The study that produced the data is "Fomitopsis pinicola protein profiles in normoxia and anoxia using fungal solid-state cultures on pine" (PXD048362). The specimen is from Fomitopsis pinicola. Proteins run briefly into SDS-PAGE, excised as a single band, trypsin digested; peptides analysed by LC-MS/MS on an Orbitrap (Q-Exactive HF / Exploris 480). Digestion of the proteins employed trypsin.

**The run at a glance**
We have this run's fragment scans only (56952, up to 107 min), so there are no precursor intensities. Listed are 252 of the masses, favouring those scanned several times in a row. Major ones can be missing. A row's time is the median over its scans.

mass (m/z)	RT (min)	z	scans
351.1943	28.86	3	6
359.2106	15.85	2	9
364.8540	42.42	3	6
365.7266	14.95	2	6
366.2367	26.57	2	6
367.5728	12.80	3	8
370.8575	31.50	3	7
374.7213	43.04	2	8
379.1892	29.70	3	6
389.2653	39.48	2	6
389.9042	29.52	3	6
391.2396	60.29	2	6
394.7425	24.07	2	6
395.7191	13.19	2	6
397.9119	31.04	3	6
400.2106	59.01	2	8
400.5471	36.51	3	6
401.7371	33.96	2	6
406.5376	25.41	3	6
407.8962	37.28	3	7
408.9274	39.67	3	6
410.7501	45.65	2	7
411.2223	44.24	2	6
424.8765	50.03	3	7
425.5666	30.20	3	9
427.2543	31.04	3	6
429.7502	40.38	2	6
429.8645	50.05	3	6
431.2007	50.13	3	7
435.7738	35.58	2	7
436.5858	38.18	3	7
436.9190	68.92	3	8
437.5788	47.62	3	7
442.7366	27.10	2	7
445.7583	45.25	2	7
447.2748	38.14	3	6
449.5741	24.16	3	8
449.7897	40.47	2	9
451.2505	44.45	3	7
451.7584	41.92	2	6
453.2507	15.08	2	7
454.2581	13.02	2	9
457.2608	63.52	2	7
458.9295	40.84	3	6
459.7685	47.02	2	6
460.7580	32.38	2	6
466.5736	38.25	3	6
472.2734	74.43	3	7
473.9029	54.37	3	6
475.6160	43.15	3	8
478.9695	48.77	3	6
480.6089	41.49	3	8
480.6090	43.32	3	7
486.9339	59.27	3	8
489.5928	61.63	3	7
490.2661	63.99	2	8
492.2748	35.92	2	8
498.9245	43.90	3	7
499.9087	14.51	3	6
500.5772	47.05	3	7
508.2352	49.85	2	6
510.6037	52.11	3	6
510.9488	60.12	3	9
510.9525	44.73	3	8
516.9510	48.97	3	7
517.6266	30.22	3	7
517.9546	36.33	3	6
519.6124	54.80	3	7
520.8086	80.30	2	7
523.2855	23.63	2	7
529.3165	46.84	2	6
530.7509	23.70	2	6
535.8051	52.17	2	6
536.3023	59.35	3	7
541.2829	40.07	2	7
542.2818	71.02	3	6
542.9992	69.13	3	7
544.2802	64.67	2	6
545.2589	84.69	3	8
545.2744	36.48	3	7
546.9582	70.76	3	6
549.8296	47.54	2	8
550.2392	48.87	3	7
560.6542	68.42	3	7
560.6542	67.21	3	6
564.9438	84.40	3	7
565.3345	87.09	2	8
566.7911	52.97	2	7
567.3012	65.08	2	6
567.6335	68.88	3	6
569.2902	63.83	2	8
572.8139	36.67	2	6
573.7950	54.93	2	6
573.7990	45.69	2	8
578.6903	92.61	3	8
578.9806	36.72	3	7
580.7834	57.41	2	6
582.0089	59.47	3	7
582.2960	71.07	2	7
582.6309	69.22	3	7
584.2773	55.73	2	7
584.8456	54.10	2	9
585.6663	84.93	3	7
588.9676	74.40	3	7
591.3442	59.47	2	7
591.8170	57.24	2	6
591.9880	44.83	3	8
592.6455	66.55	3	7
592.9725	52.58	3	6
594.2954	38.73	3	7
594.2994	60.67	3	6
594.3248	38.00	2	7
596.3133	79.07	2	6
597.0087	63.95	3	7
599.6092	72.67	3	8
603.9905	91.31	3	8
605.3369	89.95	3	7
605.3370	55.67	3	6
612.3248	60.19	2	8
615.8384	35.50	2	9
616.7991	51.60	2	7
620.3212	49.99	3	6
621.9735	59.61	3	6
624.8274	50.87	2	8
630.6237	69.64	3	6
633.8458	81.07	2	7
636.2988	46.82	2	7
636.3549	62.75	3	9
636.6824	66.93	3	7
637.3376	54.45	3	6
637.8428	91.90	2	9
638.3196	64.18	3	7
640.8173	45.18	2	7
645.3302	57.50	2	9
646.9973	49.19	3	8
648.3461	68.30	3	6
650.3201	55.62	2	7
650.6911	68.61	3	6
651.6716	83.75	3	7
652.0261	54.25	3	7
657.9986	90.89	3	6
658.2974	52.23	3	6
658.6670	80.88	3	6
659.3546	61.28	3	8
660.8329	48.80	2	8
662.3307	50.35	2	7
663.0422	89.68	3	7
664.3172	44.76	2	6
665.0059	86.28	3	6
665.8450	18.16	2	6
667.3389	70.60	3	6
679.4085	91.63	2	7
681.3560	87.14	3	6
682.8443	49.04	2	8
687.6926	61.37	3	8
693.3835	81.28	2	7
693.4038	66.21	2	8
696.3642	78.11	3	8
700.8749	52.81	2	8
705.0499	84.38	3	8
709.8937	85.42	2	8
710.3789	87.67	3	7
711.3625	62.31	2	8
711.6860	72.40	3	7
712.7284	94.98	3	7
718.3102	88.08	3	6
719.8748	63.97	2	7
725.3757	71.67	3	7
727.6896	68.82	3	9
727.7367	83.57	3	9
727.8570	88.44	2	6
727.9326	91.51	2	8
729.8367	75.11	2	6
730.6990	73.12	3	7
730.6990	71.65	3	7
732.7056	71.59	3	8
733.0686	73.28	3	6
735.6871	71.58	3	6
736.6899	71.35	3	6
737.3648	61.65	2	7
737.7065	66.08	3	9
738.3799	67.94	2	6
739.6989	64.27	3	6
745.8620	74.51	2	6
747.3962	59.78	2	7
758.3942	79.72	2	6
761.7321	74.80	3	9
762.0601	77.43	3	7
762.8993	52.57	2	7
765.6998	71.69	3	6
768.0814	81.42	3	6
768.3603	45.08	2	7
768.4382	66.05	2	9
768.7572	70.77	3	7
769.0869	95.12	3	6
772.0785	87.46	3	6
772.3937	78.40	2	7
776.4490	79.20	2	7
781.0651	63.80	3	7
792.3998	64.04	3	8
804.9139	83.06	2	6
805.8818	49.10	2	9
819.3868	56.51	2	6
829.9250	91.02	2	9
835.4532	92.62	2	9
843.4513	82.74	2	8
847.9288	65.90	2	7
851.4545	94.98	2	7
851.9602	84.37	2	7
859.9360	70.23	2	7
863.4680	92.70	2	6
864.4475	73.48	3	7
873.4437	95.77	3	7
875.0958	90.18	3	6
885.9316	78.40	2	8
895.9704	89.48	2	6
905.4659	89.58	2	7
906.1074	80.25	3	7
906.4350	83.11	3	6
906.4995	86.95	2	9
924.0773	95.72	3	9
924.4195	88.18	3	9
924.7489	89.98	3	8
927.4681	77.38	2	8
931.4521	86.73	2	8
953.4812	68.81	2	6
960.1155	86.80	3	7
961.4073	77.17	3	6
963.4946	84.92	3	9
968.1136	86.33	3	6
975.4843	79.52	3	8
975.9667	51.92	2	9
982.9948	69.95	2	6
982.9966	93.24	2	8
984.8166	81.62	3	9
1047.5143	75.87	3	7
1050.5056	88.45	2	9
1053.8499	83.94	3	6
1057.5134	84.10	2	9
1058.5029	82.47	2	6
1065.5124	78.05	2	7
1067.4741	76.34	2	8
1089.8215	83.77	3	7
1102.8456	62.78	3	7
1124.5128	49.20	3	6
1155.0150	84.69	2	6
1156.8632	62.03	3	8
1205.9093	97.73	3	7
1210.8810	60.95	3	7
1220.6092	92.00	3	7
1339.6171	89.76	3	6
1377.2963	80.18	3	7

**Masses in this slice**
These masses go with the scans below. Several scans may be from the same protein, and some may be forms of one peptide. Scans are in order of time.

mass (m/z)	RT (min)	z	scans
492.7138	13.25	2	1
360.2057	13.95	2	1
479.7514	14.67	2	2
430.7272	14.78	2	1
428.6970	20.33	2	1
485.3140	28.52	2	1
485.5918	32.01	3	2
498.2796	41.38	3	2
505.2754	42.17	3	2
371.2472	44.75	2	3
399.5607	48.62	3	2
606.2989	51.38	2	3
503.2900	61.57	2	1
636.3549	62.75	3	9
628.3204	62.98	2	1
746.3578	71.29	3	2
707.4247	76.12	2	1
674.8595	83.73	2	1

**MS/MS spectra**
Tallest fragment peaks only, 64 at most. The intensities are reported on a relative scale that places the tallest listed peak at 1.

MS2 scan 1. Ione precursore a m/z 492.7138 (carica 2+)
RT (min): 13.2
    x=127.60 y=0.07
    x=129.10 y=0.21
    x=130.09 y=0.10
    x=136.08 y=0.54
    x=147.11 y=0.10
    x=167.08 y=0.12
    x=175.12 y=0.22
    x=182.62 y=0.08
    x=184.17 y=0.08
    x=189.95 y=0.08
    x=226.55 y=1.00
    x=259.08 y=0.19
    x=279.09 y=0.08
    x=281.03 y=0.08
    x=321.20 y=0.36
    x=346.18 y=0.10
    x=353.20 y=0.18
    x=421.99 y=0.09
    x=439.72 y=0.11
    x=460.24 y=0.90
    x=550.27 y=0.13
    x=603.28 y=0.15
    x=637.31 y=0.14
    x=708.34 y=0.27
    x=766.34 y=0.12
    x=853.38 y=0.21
Rank 1: MSYEQGGGR
Conf.: 0.95
Matched peaks: 136.08 [imm(Y)] | 175.12 [y1] | 853.38 [y8] | 603.28 [y6] | 766.34 [y7] | 346.18 [y4]

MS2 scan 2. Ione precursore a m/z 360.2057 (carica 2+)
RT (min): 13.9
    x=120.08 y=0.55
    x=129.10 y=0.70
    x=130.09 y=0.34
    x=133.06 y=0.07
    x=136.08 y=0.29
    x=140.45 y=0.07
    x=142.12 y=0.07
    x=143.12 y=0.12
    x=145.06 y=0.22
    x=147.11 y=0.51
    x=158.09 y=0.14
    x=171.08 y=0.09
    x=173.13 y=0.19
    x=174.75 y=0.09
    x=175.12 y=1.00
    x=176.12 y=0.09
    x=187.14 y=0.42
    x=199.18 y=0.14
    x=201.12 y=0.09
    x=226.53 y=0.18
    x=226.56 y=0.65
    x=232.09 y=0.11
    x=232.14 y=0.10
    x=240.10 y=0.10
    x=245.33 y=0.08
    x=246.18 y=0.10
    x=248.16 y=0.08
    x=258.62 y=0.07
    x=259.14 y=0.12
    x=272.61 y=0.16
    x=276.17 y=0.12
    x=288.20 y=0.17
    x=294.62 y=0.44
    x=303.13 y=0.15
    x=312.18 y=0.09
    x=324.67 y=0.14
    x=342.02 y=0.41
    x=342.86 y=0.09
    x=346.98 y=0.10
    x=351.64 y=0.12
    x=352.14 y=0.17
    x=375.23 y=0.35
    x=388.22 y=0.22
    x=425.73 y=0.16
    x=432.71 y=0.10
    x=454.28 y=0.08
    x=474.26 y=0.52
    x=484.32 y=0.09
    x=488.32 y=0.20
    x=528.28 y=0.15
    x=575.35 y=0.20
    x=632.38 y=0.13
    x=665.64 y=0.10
Rank 1: SGSLVTR
Conf.: 0.95
Matched peaks: 175.12 [y1] | 375.23 [y3] | 145.06 [b2] | 575.35 [y5] | 488.32 [y4] | 158.09 [y1-17] | 632.38 [y6] | 259.14 [y2-17] | 276.17 [y2] | 232.09 [b3]

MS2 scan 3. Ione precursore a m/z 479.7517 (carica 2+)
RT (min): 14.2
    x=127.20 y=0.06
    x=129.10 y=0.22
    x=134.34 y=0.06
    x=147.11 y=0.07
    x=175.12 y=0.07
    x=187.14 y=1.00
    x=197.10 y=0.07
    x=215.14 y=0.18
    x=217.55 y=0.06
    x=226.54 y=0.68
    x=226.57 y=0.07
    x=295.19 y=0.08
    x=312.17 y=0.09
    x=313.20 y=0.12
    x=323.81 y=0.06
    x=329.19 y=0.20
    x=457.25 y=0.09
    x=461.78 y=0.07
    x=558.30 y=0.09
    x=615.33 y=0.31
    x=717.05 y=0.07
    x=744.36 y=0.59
Rank 1: TIEGTGAPGR
Conf.: 0.99
Matched peaks: 187.14 [a2] | 744.36 [y8] | 615.33 [y7] | 329.19 [y3] | 215.14 [b2] | 558.30 [y6] | 457.25 [y5] | 312.17 [y3-17] | 175.12 [y1]

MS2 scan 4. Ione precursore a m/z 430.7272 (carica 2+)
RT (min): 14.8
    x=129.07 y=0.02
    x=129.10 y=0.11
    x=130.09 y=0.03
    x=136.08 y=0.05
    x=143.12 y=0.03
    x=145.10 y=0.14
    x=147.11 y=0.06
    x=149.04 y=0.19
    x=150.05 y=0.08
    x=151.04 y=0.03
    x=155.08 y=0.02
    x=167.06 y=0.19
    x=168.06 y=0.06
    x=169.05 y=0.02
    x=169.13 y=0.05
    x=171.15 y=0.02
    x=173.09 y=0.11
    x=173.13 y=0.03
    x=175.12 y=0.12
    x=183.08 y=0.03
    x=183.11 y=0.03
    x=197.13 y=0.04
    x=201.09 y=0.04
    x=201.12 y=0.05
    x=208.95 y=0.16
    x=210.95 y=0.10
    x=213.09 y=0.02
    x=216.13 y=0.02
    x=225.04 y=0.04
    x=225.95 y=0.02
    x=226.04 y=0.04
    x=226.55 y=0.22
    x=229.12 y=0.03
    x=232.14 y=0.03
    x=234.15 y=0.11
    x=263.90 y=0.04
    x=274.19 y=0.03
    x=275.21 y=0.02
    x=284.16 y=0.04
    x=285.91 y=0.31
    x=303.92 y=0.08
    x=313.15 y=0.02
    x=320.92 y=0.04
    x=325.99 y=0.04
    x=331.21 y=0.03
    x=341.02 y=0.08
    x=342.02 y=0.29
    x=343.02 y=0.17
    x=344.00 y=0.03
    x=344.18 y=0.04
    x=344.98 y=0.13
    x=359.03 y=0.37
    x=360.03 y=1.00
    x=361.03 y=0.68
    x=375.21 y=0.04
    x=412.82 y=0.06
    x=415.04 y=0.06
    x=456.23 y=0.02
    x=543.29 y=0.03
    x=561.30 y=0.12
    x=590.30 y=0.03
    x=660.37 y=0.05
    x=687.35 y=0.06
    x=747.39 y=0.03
Rank 1: EAVETVGR
Conf.: 0.90
Matched peaks: 561.30 [y5] | 175.12 [y1] | 173.09 [a2] | 660.37 [y6] | 201.09 [b2] | 183.08 [b2-18] | 331.21 [y3] | 543.29 [y5-18] | 232.14 [y2]

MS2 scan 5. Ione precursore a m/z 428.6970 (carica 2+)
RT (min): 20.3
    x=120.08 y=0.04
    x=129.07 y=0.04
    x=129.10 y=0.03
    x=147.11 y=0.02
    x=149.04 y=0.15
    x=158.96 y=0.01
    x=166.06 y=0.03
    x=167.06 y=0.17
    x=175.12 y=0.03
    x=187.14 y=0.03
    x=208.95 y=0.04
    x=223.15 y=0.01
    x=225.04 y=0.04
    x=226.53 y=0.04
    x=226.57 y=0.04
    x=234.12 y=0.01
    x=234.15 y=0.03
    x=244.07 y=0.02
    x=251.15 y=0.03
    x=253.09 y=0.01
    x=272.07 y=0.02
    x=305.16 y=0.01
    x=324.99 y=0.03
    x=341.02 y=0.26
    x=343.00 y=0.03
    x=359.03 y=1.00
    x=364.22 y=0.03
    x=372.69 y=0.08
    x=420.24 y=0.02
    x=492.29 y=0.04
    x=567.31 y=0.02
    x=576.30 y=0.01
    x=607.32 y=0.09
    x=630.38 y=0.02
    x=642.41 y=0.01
Rank 1: EC[Carbamidomethyl]FSVSK
Conf.: 0.90
Matched peaks: 120.08 [imm(F)] | 234.15 [y2] | 129.10 [y1-18] | 147.11 [y1] | 420.24 [y4] | 567.31 [y5] | 272.07 [b2-18]

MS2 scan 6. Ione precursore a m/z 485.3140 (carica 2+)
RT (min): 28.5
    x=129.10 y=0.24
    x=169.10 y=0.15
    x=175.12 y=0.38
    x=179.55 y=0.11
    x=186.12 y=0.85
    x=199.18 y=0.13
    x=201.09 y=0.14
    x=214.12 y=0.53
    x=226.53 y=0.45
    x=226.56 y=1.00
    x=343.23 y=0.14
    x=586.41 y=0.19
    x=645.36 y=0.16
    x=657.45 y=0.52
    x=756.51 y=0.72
Rank 1: NVVAAVLKR
Conf.: 0.99
Matched peaks: 186.12 [a2] | 756.51 [y7] | 214.12 [b2] | 657.45 [y6] | 175.12 [y1] | 586.41 [y5]

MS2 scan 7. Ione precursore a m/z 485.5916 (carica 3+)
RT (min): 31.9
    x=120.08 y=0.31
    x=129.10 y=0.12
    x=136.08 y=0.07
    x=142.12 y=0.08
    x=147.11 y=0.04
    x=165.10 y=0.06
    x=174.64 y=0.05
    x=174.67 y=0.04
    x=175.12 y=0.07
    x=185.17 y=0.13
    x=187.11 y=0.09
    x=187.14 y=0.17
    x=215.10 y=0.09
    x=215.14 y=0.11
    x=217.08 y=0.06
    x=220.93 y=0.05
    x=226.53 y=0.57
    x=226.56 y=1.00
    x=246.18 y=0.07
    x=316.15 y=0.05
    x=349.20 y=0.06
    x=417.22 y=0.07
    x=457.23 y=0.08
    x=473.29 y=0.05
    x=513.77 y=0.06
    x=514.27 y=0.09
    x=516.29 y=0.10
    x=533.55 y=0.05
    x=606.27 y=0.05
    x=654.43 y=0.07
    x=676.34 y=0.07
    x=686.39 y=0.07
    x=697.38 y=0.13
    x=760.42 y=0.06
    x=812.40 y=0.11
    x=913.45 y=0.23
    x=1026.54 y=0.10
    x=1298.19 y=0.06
Rank 1: LTDVLTDSHAQVR
Conf.: 0.99
Matched peaks: 913.45 [y8] | 187.14 [a2] | 697.38 [y6] | 812.40 [y7] | 215.14 [b2] | 1026.54 [y9] | 457.23 [y8^2+] | 175.12 [y1] | 513.77 [y9^2+] | 349.20 [y6^2+] | 473.29 [y4]

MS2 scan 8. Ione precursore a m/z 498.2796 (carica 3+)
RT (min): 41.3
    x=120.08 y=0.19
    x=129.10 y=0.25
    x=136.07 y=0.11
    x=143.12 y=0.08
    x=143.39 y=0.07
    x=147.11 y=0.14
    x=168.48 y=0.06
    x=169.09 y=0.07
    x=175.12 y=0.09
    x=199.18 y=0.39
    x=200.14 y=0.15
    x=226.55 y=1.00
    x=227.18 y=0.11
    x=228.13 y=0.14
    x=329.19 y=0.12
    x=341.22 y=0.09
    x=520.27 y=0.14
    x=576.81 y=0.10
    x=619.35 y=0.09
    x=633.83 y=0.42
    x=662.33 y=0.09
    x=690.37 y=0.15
Rank 1: LLNIVNPDREPGR
Conf.: 0.99
Matched peaks: 633.83 [y11^2+] | 199.18 [a2] | 690.37 [y12^2+] | 520.27 [y9^2+] | 329.19 [y3] | 227.18 [b2] | 576.81 [y10^2+] | 341.22 [b3] | 175.12 [y1]

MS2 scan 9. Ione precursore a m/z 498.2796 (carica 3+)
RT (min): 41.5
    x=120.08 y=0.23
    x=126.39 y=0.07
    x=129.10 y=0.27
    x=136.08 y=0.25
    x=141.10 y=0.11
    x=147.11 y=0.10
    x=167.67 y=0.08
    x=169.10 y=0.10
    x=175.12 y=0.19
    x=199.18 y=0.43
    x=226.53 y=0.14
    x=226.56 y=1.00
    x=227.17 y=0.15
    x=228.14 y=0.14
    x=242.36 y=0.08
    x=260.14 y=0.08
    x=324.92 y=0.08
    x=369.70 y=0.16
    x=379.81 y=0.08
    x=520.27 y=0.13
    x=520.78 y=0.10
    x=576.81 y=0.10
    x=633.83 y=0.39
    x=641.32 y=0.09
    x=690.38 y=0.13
Same precursor as scan 8 and at about the same time. Recurring here: scan 8's b2, y1, y9^2+, y10^2+, y11^2+ and y12^2+.
Rank 1: LLNIVNPDREPGR
Conf.: 0.90
Matched peaks: 199.18 [a2] | 633.83 [y11^2+] | 175.12 [y1] | 227.17 [b2] | 520.27 [y9^2+] | 690.38 [y12^2+] | 576.81 [y10^2+]

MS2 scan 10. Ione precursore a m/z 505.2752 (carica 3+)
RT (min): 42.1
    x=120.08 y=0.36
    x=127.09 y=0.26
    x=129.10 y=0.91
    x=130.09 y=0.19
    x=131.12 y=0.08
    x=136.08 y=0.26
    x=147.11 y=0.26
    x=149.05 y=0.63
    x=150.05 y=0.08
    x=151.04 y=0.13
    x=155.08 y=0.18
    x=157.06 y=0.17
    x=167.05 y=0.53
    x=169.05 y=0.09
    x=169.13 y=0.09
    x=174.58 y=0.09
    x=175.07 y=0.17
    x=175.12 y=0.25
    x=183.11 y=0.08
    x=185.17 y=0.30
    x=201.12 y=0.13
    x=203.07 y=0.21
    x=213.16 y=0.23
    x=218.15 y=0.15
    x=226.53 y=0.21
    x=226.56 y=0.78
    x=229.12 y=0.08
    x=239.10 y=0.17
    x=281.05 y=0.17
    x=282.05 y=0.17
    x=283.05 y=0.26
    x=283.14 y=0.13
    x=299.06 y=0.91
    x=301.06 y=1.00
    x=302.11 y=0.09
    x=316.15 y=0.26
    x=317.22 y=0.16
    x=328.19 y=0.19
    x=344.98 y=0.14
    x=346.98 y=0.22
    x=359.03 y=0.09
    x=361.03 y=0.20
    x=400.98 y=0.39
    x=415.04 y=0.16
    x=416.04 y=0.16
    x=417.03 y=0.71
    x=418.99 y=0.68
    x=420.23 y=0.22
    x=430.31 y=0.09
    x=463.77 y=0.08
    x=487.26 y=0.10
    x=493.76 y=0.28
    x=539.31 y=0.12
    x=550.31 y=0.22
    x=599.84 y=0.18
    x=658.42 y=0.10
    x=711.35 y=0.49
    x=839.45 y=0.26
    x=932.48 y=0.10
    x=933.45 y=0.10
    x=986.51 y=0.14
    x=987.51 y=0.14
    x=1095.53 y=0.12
Rank 1: SDLVIFKGDLNHR
Conf.: 0.99
Matched peaks: 711.35 [y6] | 120.08 [imm(F)] | 493.76 [y8^2+] | 316.15 [b3] | 839.45 [y7] | 175.12 [y1] | 420.23 [y7^2+] | 550.31 [y9^2+] | 203.07 [b2] | 599.84 [y10^2+] | 175.07 [a2] | 987.51 [y8 M+1] | 986.51 [y8] | 539.31 [y4]

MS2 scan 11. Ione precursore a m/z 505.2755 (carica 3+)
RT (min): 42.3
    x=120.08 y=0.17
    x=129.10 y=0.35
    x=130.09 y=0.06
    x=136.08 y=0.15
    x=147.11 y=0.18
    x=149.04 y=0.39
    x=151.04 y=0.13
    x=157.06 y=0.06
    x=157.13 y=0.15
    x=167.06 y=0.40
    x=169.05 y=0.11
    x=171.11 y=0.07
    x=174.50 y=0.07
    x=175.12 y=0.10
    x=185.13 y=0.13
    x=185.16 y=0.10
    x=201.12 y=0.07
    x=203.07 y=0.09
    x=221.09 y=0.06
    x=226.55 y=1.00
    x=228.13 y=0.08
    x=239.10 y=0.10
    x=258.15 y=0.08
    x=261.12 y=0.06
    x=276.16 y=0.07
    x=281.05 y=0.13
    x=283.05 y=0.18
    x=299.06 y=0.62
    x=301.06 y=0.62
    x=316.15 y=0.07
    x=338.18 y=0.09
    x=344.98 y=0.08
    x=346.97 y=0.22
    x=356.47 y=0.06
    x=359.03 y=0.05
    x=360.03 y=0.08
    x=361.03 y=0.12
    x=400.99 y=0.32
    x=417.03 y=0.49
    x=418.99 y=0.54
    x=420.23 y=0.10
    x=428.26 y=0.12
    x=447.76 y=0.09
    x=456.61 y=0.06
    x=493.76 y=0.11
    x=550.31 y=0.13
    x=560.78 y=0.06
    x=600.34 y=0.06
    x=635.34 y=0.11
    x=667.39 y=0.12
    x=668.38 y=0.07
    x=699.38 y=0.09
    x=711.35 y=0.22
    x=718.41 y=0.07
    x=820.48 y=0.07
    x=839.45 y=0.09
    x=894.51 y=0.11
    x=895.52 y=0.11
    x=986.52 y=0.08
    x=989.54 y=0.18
The same precursor as scan 10 and at about the same time. Recurring here: that scan's b3, y1, y6, y7, y7^2+, y8, y8^2+ and y9^2+.
Rank 1: SDLVIFKGDLNHR
Conf.: 0.90
Matched peaks: 711.35 [y6] | 120.08 [imm(F)] | 550.31 [y9^2+] | 493.76 [y8^2+] | 420.23 [y7^2+] | 175.12 [y1] | 203.07 [b2] | 839.45 [y7] | 986.52 [y8] | 316.15 [b3]

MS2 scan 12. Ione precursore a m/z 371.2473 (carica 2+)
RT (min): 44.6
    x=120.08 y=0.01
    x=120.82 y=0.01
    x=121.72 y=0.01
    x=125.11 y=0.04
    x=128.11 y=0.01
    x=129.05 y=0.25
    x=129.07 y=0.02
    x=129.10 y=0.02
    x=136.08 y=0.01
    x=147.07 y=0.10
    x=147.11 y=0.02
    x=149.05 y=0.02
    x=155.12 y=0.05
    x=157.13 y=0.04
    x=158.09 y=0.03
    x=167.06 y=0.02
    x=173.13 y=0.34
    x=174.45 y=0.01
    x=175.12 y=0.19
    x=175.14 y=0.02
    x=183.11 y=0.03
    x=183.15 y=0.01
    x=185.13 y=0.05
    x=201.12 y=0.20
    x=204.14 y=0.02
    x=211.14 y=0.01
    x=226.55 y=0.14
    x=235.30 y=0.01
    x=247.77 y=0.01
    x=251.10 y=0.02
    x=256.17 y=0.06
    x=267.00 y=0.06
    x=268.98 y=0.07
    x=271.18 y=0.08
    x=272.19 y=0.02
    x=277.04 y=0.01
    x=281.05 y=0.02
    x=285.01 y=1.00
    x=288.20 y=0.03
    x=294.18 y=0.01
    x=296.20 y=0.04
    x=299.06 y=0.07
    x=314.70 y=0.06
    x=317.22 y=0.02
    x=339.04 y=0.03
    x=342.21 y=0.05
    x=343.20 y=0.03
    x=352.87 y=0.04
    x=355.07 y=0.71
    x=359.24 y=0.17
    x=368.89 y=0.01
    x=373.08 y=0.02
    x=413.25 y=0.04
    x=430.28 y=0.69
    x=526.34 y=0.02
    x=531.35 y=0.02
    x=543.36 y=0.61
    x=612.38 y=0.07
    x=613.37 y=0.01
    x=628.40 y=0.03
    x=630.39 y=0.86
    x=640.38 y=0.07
Rank 1: LPTILGK
Conf.: 0.50
Matched peaks: 314.70 [y6^2+] | 628.40 [y6] | 317.22 [y3] | 531.35 [y5] | 147.11 [y1] | 204.14 [y2] | 129.10 [y1-18] | 211.14 [b2] | 294.18 [b3-18] | 183.15 [a2]

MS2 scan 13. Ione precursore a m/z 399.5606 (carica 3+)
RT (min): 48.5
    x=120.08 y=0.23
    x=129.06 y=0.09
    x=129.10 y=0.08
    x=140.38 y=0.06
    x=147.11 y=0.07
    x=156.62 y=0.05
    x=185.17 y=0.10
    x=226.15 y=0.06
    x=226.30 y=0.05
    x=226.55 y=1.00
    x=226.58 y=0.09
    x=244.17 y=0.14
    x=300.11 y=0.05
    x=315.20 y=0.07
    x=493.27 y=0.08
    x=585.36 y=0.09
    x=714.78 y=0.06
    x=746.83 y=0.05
Rank 1: LLHELFEAPK
Conf.: 0.90
Matched peaks: 120.08 [imm(F)] | 244.17 [y2] | 129.10 [y1-18] | 493.27 [b4] | 147.11 [y1] | 315.20 [y3] | 226.15 [y2-18]

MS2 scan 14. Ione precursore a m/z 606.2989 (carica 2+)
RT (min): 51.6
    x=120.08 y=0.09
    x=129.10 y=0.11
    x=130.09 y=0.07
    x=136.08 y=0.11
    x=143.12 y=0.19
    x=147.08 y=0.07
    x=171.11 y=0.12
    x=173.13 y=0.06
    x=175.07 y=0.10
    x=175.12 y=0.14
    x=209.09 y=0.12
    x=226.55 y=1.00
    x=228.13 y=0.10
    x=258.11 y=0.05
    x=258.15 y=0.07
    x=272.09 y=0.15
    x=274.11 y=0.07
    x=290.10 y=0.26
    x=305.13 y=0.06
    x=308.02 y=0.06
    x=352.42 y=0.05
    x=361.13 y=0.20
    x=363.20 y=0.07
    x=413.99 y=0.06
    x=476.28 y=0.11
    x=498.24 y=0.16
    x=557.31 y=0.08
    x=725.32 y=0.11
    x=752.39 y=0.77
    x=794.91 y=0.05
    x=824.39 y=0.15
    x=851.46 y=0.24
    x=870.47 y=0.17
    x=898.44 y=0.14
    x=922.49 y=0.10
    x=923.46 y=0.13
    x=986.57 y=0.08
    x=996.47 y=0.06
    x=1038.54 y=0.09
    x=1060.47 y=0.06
Rank 1: SSDAVFELSTR
Conf.: 0.99
Matched peaks: 752.39 [y6] | 290.10 [b3] | 851.46 [y7] | 361.13 [b4] | 272.09 [b3-18] | 175.12 [y1] | 476.28 [y4] | 922.49 [y8] | 175.07 [b2] | 120.08 [imm(F)] | 274.11 [internal SDA] | 147.08 [a2] | 363.20 [y3]

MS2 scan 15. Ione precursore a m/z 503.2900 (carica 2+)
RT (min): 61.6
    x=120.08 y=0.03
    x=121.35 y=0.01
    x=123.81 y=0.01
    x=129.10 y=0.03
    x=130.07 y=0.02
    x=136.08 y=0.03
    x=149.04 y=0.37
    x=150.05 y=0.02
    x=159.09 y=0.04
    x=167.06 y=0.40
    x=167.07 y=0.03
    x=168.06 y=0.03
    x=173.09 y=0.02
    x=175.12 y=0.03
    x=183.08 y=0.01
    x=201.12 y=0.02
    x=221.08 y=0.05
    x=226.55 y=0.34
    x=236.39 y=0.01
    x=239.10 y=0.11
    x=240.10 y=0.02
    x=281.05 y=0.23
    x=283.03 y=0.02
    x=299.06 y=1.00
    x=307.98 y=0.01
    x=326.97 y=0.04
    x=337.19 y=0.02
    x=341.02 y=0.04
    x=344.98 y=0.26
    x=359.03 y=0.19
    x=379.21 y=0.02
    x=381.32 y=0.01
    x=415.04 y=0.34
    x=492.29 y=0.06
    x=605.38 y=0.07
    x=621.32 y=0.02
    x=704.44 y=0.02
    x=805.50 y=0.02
Rank 1: EATVILFGR
Conf.: 0.90
Matched peaks: 605.38 [y5] | 492.29 [y4] | 175.12 [y1] | 120.08 [imm(F)] | 173.09 [a2] | 704.44 [y6] | 805.50 [y7] | 379.21 [y3] | 183.08 [b2-18]

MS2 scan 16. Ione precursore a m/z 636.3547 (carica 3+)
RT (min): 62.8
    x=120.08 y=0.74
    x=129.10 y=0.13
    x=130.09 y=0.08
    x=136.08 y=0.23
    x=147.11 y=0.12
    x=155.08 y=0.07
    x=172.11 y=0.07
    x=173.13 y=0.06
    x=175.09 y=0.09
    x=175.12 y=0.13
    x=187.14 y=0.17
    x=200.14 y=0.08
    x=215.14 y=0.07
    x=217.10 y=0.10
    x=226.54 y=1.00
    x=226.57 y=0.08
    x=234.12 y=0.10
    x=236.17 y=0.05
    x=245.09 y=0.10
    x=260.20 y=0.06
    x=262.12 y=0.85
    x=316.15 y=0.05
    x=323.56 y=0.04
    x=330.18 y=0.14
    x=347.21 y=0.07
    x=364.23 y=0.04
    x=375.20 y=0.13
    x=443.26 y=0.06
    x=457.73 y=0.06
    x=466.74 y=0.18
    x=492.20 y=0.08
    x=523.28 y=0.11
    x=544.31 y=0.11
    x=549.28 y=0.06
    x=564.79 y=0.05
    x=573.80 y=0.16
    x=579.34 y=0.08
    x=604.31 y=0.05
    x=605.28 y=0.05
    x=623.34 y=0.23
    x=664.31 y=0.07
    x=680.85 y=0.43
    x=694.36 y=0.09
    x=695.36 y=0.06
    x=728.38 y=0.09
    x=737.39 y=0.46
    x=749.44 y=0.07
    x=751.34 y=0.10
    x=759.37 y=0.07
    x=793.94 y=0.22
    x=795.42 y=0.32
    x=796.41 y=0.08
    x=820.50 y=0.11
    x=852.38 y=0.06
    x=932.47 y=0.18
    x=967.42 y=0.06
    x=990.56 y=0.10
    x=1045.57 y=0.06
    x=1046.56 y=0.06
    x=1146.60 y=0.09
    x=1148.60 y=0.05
Rank 1: unknown

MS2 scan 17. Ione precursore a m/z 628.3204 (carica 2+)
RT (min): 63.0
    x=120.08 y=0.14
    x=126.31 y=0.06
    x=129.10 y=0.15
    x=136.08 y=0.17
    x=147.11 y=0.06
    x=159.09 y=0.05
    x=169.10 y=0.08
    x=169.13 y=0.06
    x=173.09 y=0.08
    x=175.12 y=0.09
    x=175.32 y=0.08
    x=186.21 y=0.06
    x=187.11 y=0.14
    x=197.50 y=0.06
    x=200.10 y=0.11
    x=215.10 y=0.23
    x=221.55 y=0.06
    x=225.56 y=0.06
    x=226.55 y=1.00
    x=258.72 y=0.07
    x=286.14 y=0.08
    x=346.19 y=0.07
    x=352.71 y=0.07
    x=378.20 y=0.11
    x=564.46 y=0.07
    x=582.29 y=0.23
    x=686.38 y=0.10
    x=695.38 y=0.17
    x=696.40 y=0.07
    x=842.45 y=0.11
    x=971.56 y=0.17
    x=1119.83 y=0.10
Rank 1: VDAQFLGFSSGK
Conf.: 0.99
Matched peaks: 582.29 [y6] | 215.10 [b2] | 695.38 [y7] | 129.10 [y1-18] | 187.11 [a2] | 120.08 [imm(F)] | 842.45 [y8] | 378.20 [y4] | 286.14 [b3] | 147.11 [y1]

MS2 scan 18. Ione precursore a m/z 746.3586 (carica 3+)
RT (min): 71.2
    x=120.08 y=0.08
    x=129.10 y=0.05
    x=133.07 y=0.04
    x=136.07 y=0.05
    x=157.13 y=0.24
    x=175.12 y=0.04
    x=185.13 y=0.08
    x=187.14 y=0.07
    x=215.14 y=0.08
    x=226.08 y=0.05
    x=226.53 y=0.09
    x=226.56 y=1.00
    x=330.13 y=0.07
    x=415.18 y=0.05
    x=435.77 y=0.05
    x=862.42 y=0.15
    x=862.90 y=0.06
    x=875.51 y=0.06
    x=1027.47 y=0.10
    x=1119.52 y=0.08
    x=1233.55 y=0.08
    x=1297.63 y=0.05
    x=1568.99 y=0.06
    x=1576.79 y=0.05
Rank 1: AIDDVFETLNQESEEDRVK
Conf.: 0.90
Matched peaks: 157.13 [a2] | 862.42 [y7] | 120.08 [imm(F)] | 185.13 [b2] | 1119.52 [y9] | 1233.55 [y10] | 129.10 [y1-18] | 415.18 [b4]

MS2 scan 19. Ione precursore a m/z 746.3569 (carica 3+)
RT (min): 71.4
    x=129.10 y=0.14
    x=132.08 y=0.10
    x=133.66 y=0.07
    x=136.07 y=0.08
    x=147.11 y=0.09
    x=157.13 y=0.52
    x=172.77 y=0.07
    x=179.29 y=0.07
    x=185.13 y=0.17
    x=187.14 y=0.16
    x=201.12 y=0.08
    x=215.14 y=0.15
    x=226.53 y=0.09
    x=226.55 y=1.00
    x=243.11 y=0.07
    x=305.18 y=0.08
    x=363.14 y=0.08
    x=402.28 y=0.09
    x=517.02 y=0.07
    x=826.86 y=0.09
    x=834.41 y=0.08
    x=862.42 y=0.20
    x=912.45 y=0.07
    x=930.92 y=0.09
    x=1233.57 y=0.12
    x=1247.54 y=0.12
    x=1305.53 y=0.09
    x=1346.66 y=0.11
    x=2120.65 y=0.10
The same precursor as scan 18 and at about the same time. The peaks in common include that scan's b2, y7 and y10.
Rank 1: AIDDVFETLNQESEEDRVK
Conf.: 0.90
Matched peaks: 157.13 [a2] | 862.42 [y7] | 185.13 [b2] | 129.10 [y1-18] | 1233.57 [y10] | 1346.66 [y11] | 402.28 [y3] | 147.11 [y1]

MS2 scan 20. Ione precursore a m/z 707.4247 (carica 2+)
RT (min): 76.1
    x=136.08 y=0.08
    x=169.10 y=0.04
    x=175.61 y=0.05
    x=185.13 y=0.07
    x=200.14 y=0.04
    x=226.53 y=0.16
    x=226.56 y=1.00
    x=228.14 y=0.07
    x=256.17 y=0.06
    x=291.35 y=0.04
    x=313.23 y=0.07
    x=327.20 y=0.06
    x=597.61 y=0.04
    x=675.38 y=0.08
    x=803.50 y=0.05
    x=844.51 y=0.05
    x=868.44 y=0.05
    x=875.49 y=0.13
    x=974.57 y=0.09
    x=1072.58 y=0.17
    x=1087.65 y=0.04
Rank 1: ALAALVTVAGTAISR
Conf.: 0.90
Matched peaks: 875.49 [y9] | 974.57 [y10] | 675.38 [y7] | 228.14 [internal VAG] | 185.13 [b2] | 256.17 [b3] | 327.20 [b4] | 1087.65 [y11]

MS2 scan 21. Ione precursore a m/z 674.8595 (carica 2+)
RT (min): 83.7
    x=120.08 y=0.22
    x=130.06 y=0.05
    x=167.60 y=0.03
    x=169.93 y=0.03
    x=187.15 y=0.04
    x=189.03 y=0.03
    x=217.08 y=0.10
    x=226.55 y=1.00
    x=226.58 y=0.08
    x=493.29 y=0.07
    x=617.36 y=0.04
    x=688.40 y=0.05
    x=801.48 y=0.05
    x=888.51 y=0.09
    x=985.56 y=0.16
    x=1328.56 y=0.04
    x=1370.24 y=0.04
Rank 1: TDFPSLALESLR
Conf.: 0.99
Matched peaks: 120.08 [imm(F)] | 985.56 [y9] | 217.08 [b2] | 888.51 [y8] | 493.29 [y9^2+] | 688.40 [y6] | 801.48 [y7] | 617.36 [y5]

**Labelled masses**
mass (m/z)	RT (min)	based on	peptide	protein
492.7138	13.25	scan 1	MSYEQGGGR	Phospho-2-dehydro-3-deoxyheptonate aldolase (S8E8A3)
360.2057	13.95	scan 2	SGSLVTR	Nucleoporin NUP188 (S8FRD8)
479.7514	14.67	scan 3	TIEGTGAPGR	TOG domain-containing protein (S8DZQ3)
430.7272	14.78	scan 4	EAVETVGR	TOG domain-containing protein (S8DZQ3)
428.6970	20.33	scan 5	EC[Carbamidomethyl]FSVSK	Sugar phosphate phosphatase (S8EET3)
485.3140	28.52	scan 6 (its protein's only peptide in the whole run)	NVVAAVLKR	Class E vacuolar protein-sorting machinery protein HSE1 (S8ECQ3) (rests on one peptide)
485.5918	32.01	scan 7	LTDVLTDSHAQVR	TOG domain-containing protein (S8DZQ3)
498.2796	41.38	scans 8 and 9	LLNIVNPDREPGR	Phospho-2-dehydro-3-deoxyheptonate aldolase (S8E8A3)
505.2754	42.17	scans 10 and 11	SDLVIFKGDLNHR	Sugar phosphate phosphatase (S8EET3)
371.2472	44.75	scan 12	LPTILGK (only a guess)	Sugar phosphate phosphatase (S8EET3), if the peptide is right
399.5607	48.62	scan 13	LLHELFEAPK	TOG domain-containing protein (S8DZQ3)
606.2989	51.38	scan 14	SSDAVFELSTR	Sugar phosphate phosphatase (S8EET3)
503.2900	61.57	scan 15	EATVILFGR	TOG domain-containing protein (S8DZQ3)
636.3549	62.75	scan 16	unknown	-
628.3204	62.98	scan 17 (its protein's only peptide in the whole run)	VDAQFLGFSSGK	Actin cytoskeleton-regulatory complex protein SLA1 (S8EF55) (rests on one peptide)
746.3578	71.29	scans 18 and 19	AIDDVFETLNQESEEDRVK	Sugar phosphate phosphatase (S8EET3)
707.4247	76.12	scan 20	ALAALVTVAGTAISR	TOG domain-containing protein (S8DZQ3)
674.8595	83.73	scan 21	TDFPSLALESLR	Nucleoporin NUP188 (S8FRD8)

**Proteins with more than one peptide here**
- Scans 1, 8 and 9: 2 peptides of Phospho-2-dehydro-3-deoxyheptonate aldolase (FOMPIDRAFT_1036613, S8E8A3, Fomitopsis schrenkii). These scans cover residues 225-233 and 342-354 of its 516 residues.
- Scans 2 and 21: 2 peptides of Nucleoporin NUP188 (FOMPIDRAFT_137417, S8FRD8, Fomitopsis schrenkii). These scans cover residues 236-242 and 1301-1312 of its 2032 residues.
- Scans 3, 4, 7, 13, 15 and 20: 6 peptides of TOG domain-containing protein (FOMPIDRAFT_128315, S8DZQ3, Fomitopsis schrenkii). These scans cover residues 104-111, 1351-1359, 1415-1424, 1577-1589, 2129-2143 and 2277-2286 of its 2588 residues.
- Scans 5, 10, 11, 14, 18 and 19: 4 peptides of Sugar phosphate phosphatase (FOMPIDRAFT_1116265, S8EET3, Fomitopsis schrenkii). These scans cover residues 63-81, 148-154, 173-183 and 394-406 of its 491 residues. Scan 12 may belong here too.